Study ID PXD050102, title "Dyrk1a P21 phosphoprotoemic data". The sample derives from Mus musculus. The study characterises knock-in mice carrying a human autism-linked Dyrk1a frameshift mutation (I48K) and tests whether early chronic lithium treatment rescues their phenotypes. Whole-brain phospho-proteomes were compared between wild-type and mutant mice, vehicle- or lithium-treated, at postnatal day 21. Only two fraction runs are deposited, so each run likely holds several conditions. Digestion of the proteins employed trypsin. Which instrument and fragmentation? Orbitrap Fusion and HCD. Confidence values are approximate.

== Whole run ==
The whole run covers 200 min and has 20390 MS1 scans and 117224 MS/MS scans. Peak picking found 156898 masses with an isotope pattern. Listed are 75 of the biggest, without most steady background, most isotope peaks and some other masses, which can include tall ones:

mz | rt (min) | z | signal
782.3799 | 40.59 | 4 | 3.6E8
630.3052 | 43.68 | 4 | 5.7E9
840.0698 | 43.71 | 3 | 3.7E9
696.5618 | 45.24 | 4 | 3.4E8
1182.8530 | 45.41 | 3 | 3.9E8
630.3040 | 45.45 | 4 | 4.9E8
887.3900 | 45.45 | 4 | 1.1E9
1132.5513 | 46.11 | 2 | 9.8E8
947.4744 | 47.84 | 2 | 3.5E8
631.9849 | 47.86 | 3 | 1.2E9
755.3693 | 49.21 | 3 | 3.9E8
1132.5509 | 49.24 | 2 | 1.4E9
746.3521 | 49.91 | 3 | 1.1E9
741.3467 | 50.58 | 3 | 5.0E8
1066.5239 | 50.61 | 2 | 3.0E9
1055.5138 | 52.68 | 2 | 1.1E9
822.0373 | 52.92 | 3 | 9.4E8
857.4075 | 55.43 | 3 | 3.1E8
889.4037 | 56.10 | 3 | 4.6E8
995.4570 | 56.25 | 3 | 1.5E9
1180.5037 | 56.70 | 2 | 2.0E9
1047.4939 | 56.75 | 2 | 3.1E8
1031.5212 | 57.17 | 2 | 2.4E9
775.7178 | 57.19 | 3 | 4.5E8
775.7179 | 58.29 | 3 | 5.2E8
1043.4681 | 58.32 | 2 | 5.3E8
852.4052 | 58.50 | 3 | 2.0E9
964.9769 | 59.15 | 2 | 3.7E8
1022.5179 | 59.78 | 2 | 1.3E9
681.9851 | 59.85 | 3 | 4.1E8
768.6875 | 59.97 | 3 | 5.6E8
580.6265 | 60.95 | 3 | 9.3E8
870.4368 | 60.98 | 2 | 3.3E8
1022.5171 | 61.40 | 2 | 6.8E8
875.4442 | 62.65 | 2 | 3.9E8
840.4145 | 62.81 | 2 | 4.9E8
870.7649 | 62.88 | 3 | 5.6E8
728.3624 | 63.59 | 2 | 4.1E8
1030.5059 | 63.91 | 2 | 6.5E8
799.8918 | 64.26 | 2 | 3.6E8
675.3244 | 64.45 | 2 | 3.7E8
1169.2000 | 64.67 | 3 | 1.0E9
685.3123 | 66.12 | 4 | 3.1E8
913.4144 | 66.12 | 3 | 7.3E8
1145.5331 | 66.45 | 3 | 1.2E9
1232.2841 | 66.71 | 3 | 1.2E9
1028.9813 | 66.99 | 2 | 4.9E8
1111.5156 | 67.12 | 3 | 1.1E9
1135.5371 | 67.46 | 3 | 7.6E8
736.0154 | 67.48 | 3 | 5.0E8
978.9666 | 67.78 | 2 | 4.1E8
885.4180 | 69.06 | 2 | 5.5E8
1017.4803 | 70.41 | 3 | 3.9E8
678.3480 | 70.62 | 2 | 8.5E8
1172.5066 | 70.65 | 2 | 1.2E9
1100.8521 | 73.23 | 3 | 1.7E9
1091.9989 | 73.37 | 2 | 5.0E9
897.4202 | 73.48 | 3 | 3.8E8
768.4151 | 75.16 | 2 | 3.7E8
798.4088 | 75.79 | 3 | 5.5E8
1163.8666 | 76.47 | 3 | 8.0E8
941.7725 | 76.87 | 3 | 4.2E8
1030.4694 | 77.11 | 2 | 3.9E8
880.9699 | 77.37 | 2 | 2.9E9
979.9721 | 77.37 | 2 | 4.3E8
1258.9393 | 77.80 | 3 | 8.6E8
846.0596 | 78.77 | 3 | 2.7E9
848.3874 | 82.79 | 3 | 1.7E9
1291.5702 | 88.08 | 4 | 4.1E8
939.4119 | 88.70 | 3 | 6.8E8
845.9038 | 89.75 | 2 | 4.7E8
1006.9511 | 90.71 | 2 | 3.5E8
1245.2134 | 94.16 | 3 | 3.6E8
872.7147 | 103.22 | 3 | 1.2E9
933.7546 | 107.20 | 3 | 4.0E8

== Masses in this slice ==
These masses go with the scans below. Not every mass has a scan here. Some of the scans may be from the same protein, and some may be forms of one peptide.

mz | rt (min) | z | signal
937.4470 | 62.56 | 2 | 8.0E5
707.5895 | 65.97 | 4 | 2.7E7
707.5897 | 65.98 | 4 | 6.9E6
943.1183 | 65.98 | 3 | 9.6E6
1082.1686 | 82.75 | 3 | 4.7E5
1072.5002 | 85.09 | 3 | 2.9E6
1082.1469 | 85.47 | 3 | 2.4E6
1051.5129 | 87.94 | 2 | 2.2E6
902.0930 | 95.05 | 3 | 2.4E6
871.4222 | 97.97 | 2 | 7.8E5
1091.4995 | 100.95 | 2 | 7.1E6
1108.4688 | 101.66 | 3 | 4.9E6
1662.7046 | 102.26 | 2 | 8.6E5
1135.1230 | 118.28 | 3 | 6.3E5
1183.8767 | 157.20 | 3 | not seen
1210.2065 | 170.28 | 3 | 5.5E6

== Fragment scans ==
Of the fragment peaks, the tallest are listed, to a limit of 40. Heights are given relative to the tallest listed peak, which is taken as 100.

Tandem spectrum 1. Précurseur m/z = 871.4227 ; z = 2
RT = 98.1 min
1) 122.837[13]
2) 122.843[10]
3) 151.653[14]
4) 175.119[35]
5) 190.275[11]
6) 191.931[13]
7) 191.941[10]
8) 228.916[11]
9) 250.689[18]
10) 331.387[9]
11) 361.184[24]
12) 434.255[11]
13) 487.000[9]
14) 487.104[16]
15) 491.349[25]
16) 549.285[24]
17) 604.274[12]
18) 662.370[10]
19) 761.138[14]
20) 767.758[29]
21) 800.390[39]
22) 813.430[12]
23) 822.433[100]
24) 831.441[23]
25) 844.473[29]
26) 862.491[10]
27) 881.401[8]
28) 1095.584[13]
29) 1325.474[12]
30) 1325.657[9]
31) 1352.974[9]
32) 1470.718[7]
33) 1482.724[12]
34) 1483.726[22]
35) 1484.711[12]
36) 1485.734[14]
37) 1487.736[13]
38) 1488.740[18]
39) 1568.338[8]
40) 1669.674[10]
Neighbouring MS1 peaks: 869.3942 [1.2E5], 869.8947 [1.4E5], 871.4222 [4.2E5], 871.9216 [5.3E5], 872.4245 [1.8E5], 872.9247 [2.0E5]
Best hit: [+304.2071]-EDLLS[+79.9663]PVQDADR - 99%
Assigned peaks: 822.433 = precursor-H3PO4^2, 800.390 = y7, 175.119 = y1, 844.473 = b5-H3PO4, 549.285 = b2, 361.184 = y3, 1095.584 = y10-H3PO4, 604.274 = y5, 434.255 = b1, 662.370 = b3

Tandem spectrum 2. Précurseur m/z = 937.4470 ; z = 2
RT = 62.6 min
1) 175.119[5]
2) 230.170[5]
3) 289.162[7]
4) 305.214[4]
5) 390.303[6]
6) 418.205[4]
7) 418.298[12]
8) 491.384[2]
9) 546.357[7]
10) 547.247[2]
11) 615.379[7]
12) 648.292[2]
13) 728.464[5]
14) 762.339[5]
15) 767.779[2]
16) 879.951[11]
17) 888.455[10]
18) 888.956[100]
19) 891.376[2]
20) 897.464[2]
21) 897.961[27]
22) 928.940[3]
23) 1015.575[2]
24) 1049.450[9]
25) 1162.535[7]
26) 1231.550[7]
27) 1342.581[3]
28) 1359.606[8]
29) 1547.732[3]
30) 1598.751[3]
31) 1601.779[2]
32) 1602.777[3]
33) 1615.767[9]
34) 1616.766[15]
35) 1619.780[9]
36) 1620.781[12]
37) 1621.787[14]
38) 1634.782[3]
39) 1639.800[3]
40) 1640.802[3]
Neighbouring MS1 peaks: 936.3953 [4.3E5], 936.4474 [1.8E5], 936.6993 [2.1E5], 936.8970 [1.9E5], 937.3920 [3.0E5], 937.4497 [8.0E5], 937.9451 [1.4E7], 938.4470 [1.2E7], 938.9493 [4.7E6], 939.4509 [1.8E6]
Best hit: [+304.2071]-LS[+79.9663]QIGVENTEENR isolated at M+1 - 95%
Assigned peaks: 418.298 = b1, 615.379 = b3-H3PO4, 289.162 = y2, 390.303 = a1, 175.119 = y1, 728.464 = b4-H3PO4, 762.339 = y6, 305.214 = tag ion, 418.205 = y3, 891.376 = y7, 648.292 = y5, 547.247 = y4

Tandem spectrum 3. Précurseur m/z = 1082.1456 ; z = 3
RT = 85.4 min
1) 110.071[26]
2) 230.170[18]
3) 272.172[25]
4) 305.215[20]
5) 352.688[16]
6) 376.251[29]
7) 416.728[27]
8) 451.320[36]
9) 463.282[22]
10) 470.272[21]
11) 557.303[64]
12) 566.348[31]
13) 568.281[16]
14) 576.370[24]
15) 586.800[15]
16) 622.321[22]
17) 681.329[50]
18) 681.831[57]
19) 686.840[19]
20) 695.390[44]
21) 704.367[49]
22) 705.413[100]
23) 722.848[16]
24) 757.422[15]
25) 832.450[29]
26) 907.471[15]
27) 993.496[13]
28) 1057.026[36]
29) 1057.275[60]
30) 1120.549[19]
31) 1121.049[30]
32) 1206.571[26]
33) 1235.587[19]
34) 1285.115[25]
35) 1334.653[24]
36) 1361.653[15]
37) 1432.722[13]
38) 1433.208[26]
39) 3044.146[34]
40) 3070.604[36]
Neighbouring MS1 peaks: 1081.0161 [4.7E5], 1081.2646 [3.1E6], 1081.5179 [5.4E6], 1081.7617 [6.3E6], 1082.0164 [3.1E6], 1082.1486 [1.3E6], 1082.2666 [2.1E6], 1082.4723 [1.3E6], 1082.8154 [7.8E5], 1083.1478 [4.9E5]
Best hit: [+304.2071]-DHFPIEEAEEEDTS[+79.9663]SQEESISPTPR isolated at M+1 - 25% or [+304.2071]-DHFPIEEAEEEDTSSQEESIS[+79.9663]PTPR isolated at M+1 - 25% or [+304.2071]-DHFPIEEAEEEDTSS[+79.9663]QEESISPTPR isolated at M+1 - 20% or [+304.2071]-DHFPIEEAEEEDT[+79.9663]SSQEESISPTPR isolated at M+1 - 10% or other - 20%
The peaks do not settle the modification site.
Assigned peaks under the best match: 557.303 = b2, 704.367 = b3, 110.071 = imm H, 272.172 = y2, 622.321 = b8^2, 470.272 = y4, 305.215 = tag ion, 686.840 = b9^2, 352.688 = b3^2, 586.800 = b7^2, 757.422 = y7

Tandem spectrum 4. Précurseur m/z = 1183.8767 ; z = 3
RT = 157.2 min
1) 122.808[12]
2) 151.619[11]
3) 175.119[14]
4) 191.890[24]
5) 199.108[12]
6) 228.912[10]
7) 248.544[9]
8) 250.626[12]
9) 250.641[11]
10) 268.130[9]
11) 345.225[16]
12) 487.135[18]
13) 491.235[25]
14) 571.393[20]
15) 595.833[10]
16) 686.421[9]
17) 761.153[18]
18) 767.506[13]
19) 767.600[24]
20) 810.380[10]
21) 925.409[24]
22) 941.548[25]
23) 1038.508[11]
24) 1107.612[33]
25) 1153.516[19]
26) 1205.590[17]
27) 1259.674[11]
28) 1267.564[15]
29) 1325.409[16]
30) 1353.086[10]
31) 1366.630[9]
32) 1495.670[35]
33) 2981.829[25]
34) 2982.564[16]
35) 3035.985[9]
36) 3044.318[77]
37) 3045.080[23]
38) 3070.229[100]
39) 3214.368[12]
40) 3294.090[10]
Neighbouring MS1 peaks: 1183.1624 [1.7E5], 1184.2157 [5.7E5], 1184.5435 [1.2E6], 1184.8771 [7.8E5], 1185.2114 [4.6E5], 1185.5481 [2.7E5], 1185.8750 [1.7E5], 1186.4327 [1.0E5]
Best hit: [+304.2071]-DTSSN[+0.9840]DINGGVEPTPSTVS[+79.9663]TPS[+79.9663]PSADLLGLR - 90%
Assigned peaks: 1107.612 = y11-H3PO4, 941.548 = y9, 925.409 = b6, 571.393 = y5, 1205.590 = y11, 345.225 = y3, 175.119 = y1, 810.380 = b5, 686.421 = y6

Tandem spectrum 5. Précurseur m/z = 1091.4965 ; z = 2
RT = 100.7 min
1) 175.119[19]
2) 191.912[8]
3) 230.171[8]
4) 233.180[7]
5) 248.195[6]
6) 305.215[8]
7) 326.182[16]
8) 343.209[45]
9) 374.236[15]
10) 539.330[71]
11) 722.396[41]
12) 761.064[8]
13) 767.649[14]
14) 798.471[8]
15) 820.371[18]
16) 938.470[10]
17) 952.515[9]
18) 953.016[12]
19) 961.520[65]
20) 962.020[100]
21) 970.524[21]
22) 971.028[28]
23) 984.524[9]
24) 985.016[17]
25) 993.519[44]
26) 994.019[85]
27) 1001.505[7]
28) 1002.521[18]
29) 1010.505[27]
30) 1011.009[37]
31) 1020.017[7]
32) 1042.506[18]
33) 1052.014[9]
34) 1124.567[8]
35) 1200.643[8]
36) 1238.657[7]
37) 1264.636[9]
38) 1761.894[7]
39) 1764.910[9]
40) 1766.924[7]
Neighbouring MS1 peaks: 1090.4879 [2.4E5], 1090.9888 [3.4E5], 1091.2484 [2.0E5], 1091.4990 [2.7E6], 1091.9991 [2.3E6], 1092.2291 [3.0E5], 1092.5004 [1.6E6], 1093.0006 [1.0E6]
Best hit: [+304.2071]-S[+79.9663]M[+15.9949]EVLSVTDGGS[+79.9663]PVPAR - 90%
Assigned peaks: 539.330 = y5, 343.209 = y3, 722.396 = y8-H3PO4, 175.119 = y1, 1042.506 = precursor-H3PO4^2, 820.371 = y8, 326.182 = y3-NH3, 938.470 = y10-H3PO4, 1264.636 = b9-H3PO4, 305.215 = tag ion, 1124.567 = y12-H3PO4

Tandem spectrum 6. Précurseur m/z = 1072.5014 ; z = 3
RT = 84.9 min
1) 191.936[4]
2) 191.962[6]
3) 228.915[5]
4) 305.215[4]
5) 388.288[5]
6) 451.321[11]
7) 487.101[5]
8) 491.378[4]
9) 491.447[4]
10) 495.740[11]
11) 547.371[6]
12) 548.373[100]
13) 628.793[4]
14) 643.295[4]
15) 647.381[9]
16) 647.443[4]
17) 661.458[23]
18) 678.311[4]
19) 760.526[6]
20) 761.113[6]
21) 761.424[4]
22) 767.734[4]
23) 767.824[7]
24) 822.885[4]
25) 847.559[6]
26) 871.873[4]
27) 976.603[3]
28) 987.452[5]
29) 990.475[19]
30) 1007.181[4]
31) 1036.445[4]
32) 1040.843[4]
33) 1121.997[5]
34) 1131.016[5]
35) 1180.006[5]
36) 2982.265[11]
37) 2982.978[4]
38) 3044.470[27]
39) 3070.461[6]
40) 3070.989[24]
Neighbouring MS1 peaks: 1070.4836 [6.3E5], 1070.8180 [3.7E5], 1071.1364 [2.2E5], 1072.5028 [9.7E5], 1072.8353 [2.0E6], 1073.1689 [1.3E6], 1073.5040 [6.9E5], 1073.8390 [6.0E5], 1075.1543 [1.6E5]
Best hit: [+304.2071]-RADNC[+57.0215]S[+79.9663]PVAEEETTGS[+79.9663]AESVLPK[+304.2071] - 55% or [+304.2071]-RADNC[+57.0215]S[+79.9663]PVAEEETT[+79.9663]GSAESVLPK[+304.2071] - 25% or [+304.2071]-RADNC[+57.0215]S[+79.9663]PVAEEET[+79.9663]TGSAESVLPK[+304.2071] - 20%
The peaks do not settle the modification site.
Assigned peaks under the best match: 548.373 = y2, 661.458 = y3, 990.475 = b6-H3PO4, 451.321 = y1, 495.740 = b6-H3PO4^2, 647.381 = b3, 847.559 = y5, 760.526 = y4, 822.885 = b12-H3PO4^2, 761.424 = b4, 678.311 = b9^2, 305.215 = tag ion, 871.873 = b12^2, 976.603 = y6

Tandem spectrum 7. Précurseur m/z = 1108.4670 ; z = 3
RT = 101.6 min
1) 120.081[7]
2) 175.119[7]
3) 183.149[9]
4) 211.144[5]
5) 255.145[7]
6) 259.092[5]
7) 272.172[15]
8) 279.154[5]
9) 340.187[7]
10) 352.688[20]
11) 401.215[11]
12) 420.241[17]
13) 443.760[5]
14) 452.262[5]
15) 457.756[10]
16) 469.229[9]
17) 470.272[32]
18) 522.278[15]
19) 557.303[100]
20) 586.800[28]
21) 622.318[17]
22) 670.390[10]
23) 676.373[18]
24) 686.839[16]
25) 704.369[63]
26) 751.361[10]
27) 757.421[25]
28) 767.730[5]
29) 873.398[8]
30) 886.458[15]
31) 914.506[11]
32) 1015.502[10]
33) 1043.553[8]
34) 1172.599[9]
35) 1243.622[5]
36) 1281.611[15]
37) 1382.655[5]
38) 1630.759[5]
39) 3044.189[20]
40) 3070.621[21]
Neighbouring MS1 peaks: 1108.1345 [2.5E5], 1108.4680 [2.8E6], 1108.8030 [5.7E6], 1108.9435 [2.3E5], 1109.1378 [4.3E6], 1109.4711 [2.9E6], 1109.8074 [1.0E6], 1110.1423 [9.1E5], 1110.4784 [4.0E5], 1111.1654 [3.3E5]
Best hit: [+304.2071]-DHFPIEEAEEEDTS[+79.9663]S[+79.9663]QEESISPTPR - 45% or [+304.2071]-DHFPIEEAEEEDT[+79.9663]SS[+79.9663]QEESISPTPR - 25% or [+304.2071]-DHFPIEEAEEEDT[+79.9663]S[+79.9663]SQEESISPTPR - 25%
The peaks do not settle the modification site.
Assigned peaks under the best match: 557.303 = b2, 704.369 = b3, 470.272 = y4, 586.800 = b7^2, 757.421 = y7, 352.688 = b3^2, 676.373 = a3, 420.241 = b1, 622.318 = b8^2, 686.839 = b9^2, 886.458 = y8, 272.172 = y2, 522.278 = b6^2, 401.215 = b4^2, 914.506 = b5, 751.361 = b10^2, 457.756 = b5^2, 1015.502 = y9, 670.390 = y6, 183.149 = PI-CO internal, 1172.599 = b7, 469.229 = PIEE internal, 873.398 = b12^2, 1043.553 = b6, 255.145 = y2-NH3, 340.187 = PIE internal, 175.119 = y1, 120.081 = imm F, 279.154 = b2^2, 452.262 = y4-H2O, 1630.759 = b11, 211.144 = PI internal, 1243.622 = b8, 259.092 = EE internal

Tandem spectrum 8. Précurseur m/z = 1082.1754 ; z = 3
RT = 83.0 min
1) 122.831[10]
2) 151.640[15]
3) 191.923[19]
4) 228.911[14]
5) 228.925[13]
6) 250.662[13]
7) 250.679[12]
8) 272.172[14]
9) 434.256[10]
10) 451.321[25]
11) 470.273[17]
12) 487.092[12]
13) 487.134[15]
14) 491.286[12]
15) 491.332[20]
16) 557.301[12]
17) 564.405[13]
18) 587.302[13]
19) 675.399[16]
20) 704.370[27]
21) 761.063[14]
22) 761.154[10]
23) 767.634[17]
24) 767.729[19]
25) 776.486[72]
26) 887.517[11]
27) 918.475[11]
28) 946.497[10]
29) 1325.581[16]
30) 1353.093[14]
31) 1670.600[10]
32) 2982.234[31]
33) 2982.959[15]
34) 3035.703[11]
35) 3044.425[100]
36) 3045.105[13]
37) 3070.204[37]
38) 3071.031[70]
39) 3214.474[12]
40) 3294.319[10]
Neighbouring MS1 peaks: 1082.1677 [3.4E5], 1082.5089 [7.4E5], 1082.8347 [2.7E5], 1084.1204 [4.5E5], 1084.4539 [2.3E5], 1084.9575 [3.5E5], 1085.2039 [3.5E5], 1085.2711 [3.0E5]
Best hit: [+304.2071]-ELQDGAES[+79.9663]NGGGGGGGAGSGGGPGAEPDLK[+304.2071] isolated at M+1 - 30% or [+304.2071]-ELQDGAES[+79.9663]N[+0.9840]GGGGGGGAGSGGGPGAEPDLK[+304.2071] - 20% or [+304.2071]-ELQDGAESNGGGGGGGAGS[+79.9663]GGGPGAEPDLK[+304.2071] isolated at M+1 - 5% or other - 45%
Assigned peaks under the best match: 776.486 = y4, 451.321 = y1, 675.399 = b3, 564.405 = y2, 887.517 = y5-H2O, 918.475 = b6, 434.256 = b1

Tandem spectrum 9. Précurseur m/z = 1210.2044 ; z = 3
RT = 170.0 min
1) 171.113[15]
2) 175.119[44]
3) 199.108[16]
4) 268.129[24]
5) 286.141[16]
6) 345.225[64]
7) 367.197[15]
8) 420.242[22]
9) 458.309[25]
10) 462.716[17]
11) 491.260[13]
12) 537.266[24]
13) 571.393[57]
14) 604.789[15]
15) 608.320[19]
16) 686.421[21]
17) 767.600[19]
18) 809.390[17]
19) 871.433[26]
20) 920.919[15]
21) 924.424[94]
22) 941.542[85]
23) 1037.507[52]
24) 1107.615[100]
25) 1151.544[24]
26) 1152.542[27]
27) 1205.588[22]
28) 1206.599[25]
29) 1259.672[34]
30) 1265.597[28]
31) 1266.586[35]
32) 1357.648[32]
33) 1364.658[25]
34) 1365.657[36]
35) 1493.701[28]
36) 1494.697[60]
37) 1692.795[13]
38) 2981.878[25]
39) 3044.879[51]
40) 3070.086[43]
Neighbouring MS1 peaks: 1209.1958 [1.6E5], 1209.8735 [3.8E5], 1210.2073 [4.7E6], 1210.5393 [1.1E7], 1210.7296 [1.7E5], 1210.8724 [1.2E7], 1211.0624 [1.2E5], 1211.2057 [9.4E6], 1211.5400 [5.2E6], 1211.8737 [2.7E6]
Best hit: [+304.2071]-DTSSNDINGGVEPT[+79.9663]PSTVST[+79.9663]PS[+79.9663]PSADLLGLR - 30% or [+304.2071]-DTSSNDINGGVEPTPSTVS[+79.9663]T[+79.9663]PS[+79.9663]PSADLLGLR - 15% or [+304.2071]-DTSSNDINGGVEPTPS[+79.9663]TVST[+79.9663]PS[+79.9663]PSADLLGLR - 10% or [+304.2071]-DTSSNDINGGVEPT[+79.9663]PSTVS[+79.9663]TPS[+79.9663]PSADLLGLR - 10% or other - 35%
The peaks do not settle the modification site.
Assigned peaks under the best match: 1107.615 = y11-H3PO4, 924.424 = b6, 941.542 = y9, 345.225 = y3, 571.393 = y5, 1037.507 = b7, 175.119 = y1, 1365.657 = b11 13C, 1493.701 = b12, 1265.597 = b10, 1152.542 = b8 13C, 458.309 = y4, 1206.599 = y11 13C, 1364.658 = b11, 268.129 = GVE-H2O internal, 1151.544 = b8, 1205.588 = y11, 420.242 = b1, 686.421 = y6, 608.320 = b3, 809.390 = b5, 286.141 = GVE internal, 171.113 = LG internal, 920.919 = y17-NH3^2

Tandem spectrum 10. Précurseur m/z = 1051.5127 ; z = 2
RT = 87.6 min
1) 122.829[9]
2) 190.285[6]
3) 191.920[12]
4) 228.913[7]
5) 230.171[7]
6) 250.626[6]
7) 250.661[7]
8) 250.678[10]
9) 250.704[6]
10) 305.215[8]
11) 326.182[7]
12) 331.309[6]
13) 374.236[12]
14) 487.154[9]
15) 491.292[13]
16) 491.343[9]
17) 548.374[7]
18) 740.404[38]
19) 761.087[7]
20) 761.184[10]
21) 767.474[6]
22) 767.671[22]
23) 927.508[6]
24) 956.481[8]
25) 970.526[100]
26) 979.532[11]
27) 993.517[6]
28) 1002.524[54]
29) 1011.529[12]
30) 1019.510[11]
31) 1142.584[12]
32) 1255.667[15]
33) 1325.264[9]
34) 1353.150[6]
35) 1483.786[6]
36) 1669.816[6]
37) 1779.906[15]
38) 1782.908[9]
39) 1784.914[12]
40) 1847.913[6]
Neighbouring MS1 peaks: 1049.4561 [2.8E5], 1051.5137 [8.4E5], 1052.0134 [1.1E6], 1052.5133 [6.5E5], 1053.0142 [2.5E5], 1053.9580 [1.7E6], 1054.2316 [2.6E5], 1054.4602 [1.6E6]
Best hit: [+304.2071]-S[+79.9663]M[+15.9949]EVLSVTDGGSPVPAR - 90%
Assigned peaks: 1002.524 = precursor-H3PO4^2, 740.404 = y8, 1255.667 = y13, 1142.584 = y12, 1019.510 = precursor-CH4SO^2, 305.215 = tag ion, 956.481 = y10, 326.182 = y3-NH3, 1483.786 = y15

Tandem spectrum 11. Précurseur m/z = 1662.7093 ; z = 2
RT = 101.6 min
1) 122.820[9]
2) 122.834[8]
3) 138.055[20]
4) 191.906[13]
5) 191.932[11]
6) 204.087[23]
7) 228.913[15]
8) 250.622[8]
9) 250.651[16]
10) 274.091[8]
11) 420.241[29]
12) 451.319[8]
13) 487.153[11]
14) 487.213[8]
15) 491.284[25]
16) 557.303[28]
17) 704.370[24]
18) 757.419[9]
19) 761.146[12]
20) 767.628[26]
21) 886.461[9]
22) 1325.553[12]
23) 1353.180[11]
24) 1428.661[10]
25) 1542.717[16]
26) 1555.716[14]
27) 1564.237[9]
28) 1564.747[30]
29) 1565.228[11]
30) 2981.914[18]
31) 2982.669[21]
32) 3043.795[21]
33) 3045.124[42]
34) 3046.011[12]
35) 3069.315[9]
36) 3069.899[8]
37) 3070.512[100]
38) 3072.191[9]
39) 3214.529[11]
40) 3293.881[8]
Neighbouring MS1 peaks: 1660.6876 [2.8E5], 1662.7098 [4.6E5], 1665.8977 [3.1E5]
Best hit: [+304.2071]-DHFPIEEAEEEDTS[+79.9663]S[+79.9663]QEESISPTPR isolated at M+1 - 20% or [+304.2071]-DHFPIEEAEEEDT[+79.9663]S[+79.9663]SQEESISPTPR isolated at M+1 - 20% or [+304.2071]-DHFPIEEAEEEDT[+79.9663]SS[+79.9663]QEESISPTPR isolated at M+1 - 15% or other - 45%
The peaks do not settle the modification site.
Assigned peaks under the best match: 420.241 = b1, 557.303 = b2, 704.370 = b3, 886.461 = y8, 757.419 = y7

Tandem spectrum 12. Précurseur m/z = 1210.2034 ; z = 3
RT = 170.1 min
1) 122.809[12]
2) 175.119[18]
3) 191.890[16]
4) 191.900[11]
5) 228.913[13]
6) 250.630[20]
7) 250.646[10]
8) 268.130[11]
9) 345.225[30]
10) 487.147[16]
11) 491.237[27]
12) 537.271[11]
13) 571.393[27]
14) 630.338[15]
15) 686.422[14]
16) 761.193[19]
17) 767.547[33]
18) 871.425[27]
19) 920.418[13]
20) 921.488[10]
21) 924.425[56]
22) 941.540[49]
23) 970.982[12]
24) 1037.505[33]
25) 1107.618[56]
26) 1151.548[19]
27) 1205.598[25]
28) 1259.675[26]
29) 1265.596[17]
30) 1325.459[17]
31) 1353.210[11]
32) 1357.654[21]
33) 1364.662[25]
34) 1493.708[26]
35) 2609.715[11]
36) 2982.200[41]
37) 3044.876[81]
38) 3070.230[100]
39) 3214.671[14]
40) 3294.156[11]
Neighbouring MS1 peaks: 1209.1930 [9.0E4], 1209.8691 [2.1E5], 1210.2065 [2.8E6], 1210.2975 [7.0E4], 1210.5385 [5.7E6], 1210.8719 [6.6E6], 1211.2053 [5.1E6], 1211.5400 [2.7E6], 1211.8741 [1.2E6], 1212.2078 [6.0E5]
Best hit: [+304.2071]-DTSSNDINGGVEPTPS[+79.9663]TVST[+79.9663]PS[+79.9663]PSADLLGLR - 25% or [+304.2071]-DTSSNDINGGVEPTPSTVS[+79.9663]T[+79.9663]PS[+79.9663]PSADLLGLR - 20% or [+304.2071]-DTSSNDINGGVEPTPST[+79.9663]VST[+79.9663]PS[+79.9663]PSADLLGLR - 15% or [+304.2071]-DTSSNDINGGVEPTPS[+79.9663]TVS[+79.9663]TPS[+79.9663]PSADLLGLR - 10% or other - 30%
The peaks do not settle the modification site.
Assigned peaks under the best match: 924.425 = b6, 1107.618 = y11-H3PO4, 941.540 = y9, 1037.505 = b7, 345.225 = y3, 571.393 = y5, 1493.708 = b12, 1205.598 = y11, 1364.662 = b11, 1151.548 = b8, 175.119 = y1, 1265.596 = b10, 686.422 = y6, 920.418 = y17-H3PO4^2

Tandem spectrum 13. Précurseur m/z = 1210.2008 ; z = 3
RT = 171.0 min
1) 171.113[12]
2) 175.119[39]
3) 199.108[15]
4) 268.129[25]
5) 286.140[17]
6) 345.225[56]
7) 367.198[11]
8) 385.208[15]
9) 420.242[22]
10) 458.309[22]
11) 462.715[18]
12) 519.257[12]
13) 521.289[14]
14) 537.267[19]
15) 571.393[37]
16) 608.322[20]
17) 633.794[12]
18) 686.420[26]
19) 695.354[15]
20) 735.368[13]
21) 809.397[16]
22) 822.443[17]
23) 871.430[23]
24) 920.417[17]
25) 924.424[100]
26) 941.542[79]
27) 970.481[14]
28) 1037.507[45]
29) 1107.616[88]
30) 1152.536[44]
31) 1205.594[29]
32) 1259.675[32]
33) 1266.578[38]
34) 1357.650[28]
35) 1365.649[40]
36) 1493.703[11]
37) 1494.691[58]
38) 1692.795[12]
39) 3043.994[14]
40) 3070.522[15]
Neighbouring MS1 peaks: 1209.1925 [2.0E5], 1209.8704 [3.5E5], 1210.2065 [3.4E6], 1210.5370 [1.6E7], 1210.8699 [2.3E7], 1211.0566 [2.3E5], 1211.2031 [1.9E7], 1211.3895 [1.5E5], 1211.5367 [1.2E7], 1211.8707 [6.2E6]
Best hit: [+304.2071]-DTSSNDINGGVEPTPSTVS[+79.9663]T[+79.9663]PS[+79.9663]PSADLLGLR - 30% or [+304.2071]-DTSSNDINGGVEPTPS[+79.9663]TVST[+79.9663]PS[+79.9663]PSADLLGLR - 25% or [+304.2071]-DTSSNDINGGVEPTPST[+79.9663]VST[+79.9663]PS[+79.9663]PSADLLGLR - 15% or [+304.2071]-DTSSNDINGGVEPTPS[+79.9663]TVS[+79.9663]TPS[+79.9663]PSADLLGLR - 10% or other - 20%
The peaks do not settle the modification site.
Assigned peaks under the best match: 924.424 = b6, 1107.616 = y11-H3PO4, 941.542 = y9, 345.225 = y3, 1037.507 = b7, 175.119 = y1, 571.393 = y5, 1205.594 = y11, 686.420 = y6, 268.129 = GVE-H2O internal, 458.309 = y4, 420.242 = b1, 608.322 = b3, 920.417 = y17-H3PO4^2, 286.140 = GVE internal, 809.397 = b5, 695.354 = b4, 199.108 = PT internal, 385.208 = PSTV internal, 521.289 = b2, 171.113 = LG internal, 1493.703 = b12

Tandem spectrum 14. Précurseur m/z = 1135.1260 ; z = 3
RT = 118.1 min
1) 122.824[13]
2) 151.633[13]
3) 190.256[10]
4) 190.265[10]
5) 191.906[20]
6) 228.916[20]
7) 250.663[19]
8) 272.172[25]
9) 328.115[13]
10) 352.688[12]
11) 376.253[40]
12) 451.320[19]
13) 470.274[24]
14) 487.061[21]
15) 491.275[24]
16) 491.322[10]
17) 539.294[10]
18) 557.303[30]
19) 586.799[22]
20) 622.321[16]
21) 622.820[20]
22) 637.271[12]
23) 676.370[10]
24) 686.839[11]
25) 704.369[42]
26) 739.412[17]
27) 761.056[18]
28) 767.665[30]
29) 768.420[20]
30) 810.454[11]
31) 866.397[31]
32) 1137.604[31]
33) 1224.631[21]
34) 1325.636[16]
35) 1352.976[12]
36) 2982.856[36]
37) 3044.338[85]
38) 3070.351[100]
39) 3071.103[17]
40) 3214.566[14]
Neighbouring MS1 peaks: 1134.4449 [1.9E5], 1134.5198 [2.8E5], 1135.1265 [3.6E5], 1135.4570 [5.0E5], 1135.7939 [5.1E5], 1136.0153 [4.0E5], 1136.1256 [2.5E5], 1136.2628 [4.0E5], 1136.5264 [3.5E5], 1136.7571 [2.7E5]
Best hit: [+304.2071]-DHFPIEEAEEEDTS[+79.9663]S[+79.9663]QEESIS[+79.9663]PTPR - 35% or [+304.2071]-DHFPIEEAEEEDT[+79.9663]S[+79.9663]SQEESIS[+79.9663]PTPR - 25% or [+304.2071]-DHFPIEEAEEEDT[+79.9663]SS[+79.9663]QEESIS[+79.9663]PTPR - 25% or other - 15%
The peaks do not settle the modification site.
Assigned peaks under the best match: 704.369 = b3, 557.303 = b2, 272.172 = y2, 470.274 = y4, 586.799 = b7^2, 622.820 = b8^2 13C, 739.412 = y7-H3PO4, 622.321 = b8^2, 352.688 = b3^2, 637.271 = y5, 686.839 = b9^2, 676.370 = a3, 539.294 = b2-H2O

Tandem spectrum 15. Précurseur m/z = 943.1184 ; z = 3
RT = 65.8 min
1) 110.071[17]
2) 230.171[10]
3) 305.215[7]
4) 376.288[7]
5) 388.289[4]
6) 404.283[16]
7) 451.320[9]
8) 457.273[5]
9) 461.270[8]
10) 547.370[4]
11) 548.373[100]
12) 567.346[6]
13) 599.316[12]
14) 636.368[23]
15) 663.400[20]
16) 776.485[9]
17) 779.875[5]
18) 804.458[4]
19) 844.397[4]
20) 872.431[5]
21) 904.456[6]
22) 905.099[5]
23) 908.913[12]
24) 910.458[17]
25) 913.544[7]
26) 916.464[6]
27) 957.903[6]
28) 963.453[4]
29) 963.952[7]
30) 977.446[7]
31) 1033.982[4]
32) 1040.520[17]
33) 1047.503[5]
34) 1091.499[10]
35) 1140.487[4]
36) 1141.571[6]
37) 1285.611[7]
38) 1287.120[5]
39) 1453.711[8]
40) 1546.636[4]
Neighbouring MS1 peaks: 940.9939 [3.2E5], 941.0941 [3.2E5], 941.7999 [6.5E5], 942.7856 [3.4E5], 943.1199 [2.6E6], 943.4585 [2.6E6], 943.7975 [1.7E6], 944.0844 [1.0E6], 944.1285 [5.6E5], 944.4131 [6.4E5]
Best hit: [+304.2071]-VYS[+79.9663]PAHTEEEEEEHLDPK[+304.2071] - 99%
Assigned peaks: 548.373 = y2, 636.368 = b3-H3PO4, 663.400 = y3, 910.458 = precursor-H3PO4^3, 110.071 = imm H, 404.283 = b1, 908.913 = b13-H3PO4^2, 1091.499 = b16-H3PO4^2, 451.320 = y1, 776.485 = y4, 913.544 = y5, 305.215 = tag ion, 376.288 = a1, 963.952 = y13^2 13C, 977.446 = b14-H3PO4^2, 567.346 = b2, 957.903 = b13^2, 1047.503 = y15^2, 457.273 = y5^2, 779.875 = y10^2, 804.458 = b5-H3PO4, 1033.982 = b15-H3PO4^2, 963.453 = y13^2, 844.397 = y11^2, 1140.487 = b16^2

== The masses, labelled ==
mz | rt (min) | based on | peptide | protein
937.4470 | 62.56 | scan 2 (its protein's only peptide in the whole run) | [+304.2071]-LS[+79.9663]QIGVENTEENR isolated at M+1 | Aldoc (rests on one peptide)
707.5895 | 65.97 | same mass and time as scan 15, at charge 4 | [+304.2071]-VYS[+79.9663]PAHTEEEEEEHLDPK[+304.2071] | Arid1a
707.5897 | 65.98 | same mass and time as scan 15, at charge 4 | [+304.2071]-VYS[+79.9663]PAHTEEEEEEHLDPK[+304.2071] | Arid1a
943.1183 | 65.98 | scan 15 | [+304.2071]-VYS[+79.9663]PAHTEEEEEEHLDPK[+304.2071] | Arid1a
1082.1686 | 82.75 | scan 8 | [+304.2071]-ELQDGAES[+79.9663]NGGGGGGGAGSGGGPGAEPDLK[+304.2071] isolated at M+1 (only a guess) | Arid1a, if the peptide is right
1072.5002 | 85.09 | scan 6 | [+304.2071]-RADNC[+57.0215]S[+79.9663]PVAEEETTGS[+79.9663]AESVLPK[+304.2071] (site uncertain) | Tanc1
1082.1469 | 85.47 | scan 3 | [+304.2071]-DHFPIEEAEEEDTS[+79.9663]SQEESISPTPR isolated at M+1 (site uncertain) | Tanc1
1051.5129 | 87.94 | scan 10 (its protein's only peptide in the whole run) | [+304.2071]-S[+79.9663]M[+15.9949]EVLSVTDGGSPVPAR | Brsk2 (rests on one peptide)
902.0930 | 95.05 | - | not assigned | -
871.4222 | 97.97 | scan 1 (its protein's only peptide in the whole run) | [+304.2071]-EDLLS[+79.9663]PVQDADR | Slitrk5 (rests on one peptide)
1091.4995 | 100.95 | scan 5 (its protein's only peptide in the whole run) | [+304.2071]-S[+79.9663]M[+15.9949]EVLSVTDGGS[+79.9663]PVPAR | Brsk2 (rests on one peptide)
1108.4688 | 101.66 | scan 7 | [+304.2071]-DHFPIEEAEEEDTS[+79.9663]S[+79.9663]QEESISPTPR (site uncertain) | Tanc1
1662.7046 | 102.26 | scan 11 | [+304.2071]-DHFPIEEAEEEDTS[+79.9663]S[+79.9663]QEESISPTPR isolated at M+1 (only a guess) | Tanc1, if the peptide is right
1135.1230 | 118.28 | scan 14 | [+304.2071]-DHFPIEEAEEEDTS[+79.9663]S[+79.9663]QEESIS[+79.9663]PTPR (site uncertain) | Tanc1
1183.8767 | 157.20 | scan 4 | [+304.2071]-DTSSN[+0.9840]DINGGVEPTPSTVS[+79.9663]TPS[+79.9663]PSADLLGLR | Ap2a1
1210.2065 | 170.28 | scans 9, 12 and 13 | [+304.2071]-DTSSNDINGGVEPTPSTVS[+79.9663]T[+79.9663]PS[+79.9663]PSADLLGLR (only a guess) | Ap2a1, if the peptide is right

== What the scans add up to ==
- Scans 3, 6, 7 and 14: 2 peptides of Protein TANC1 (Tanc1, Q0VGY8). These scans cover residues 262-284 and 1449-1473 of its 1856 residues. Scan 11 may belong here too.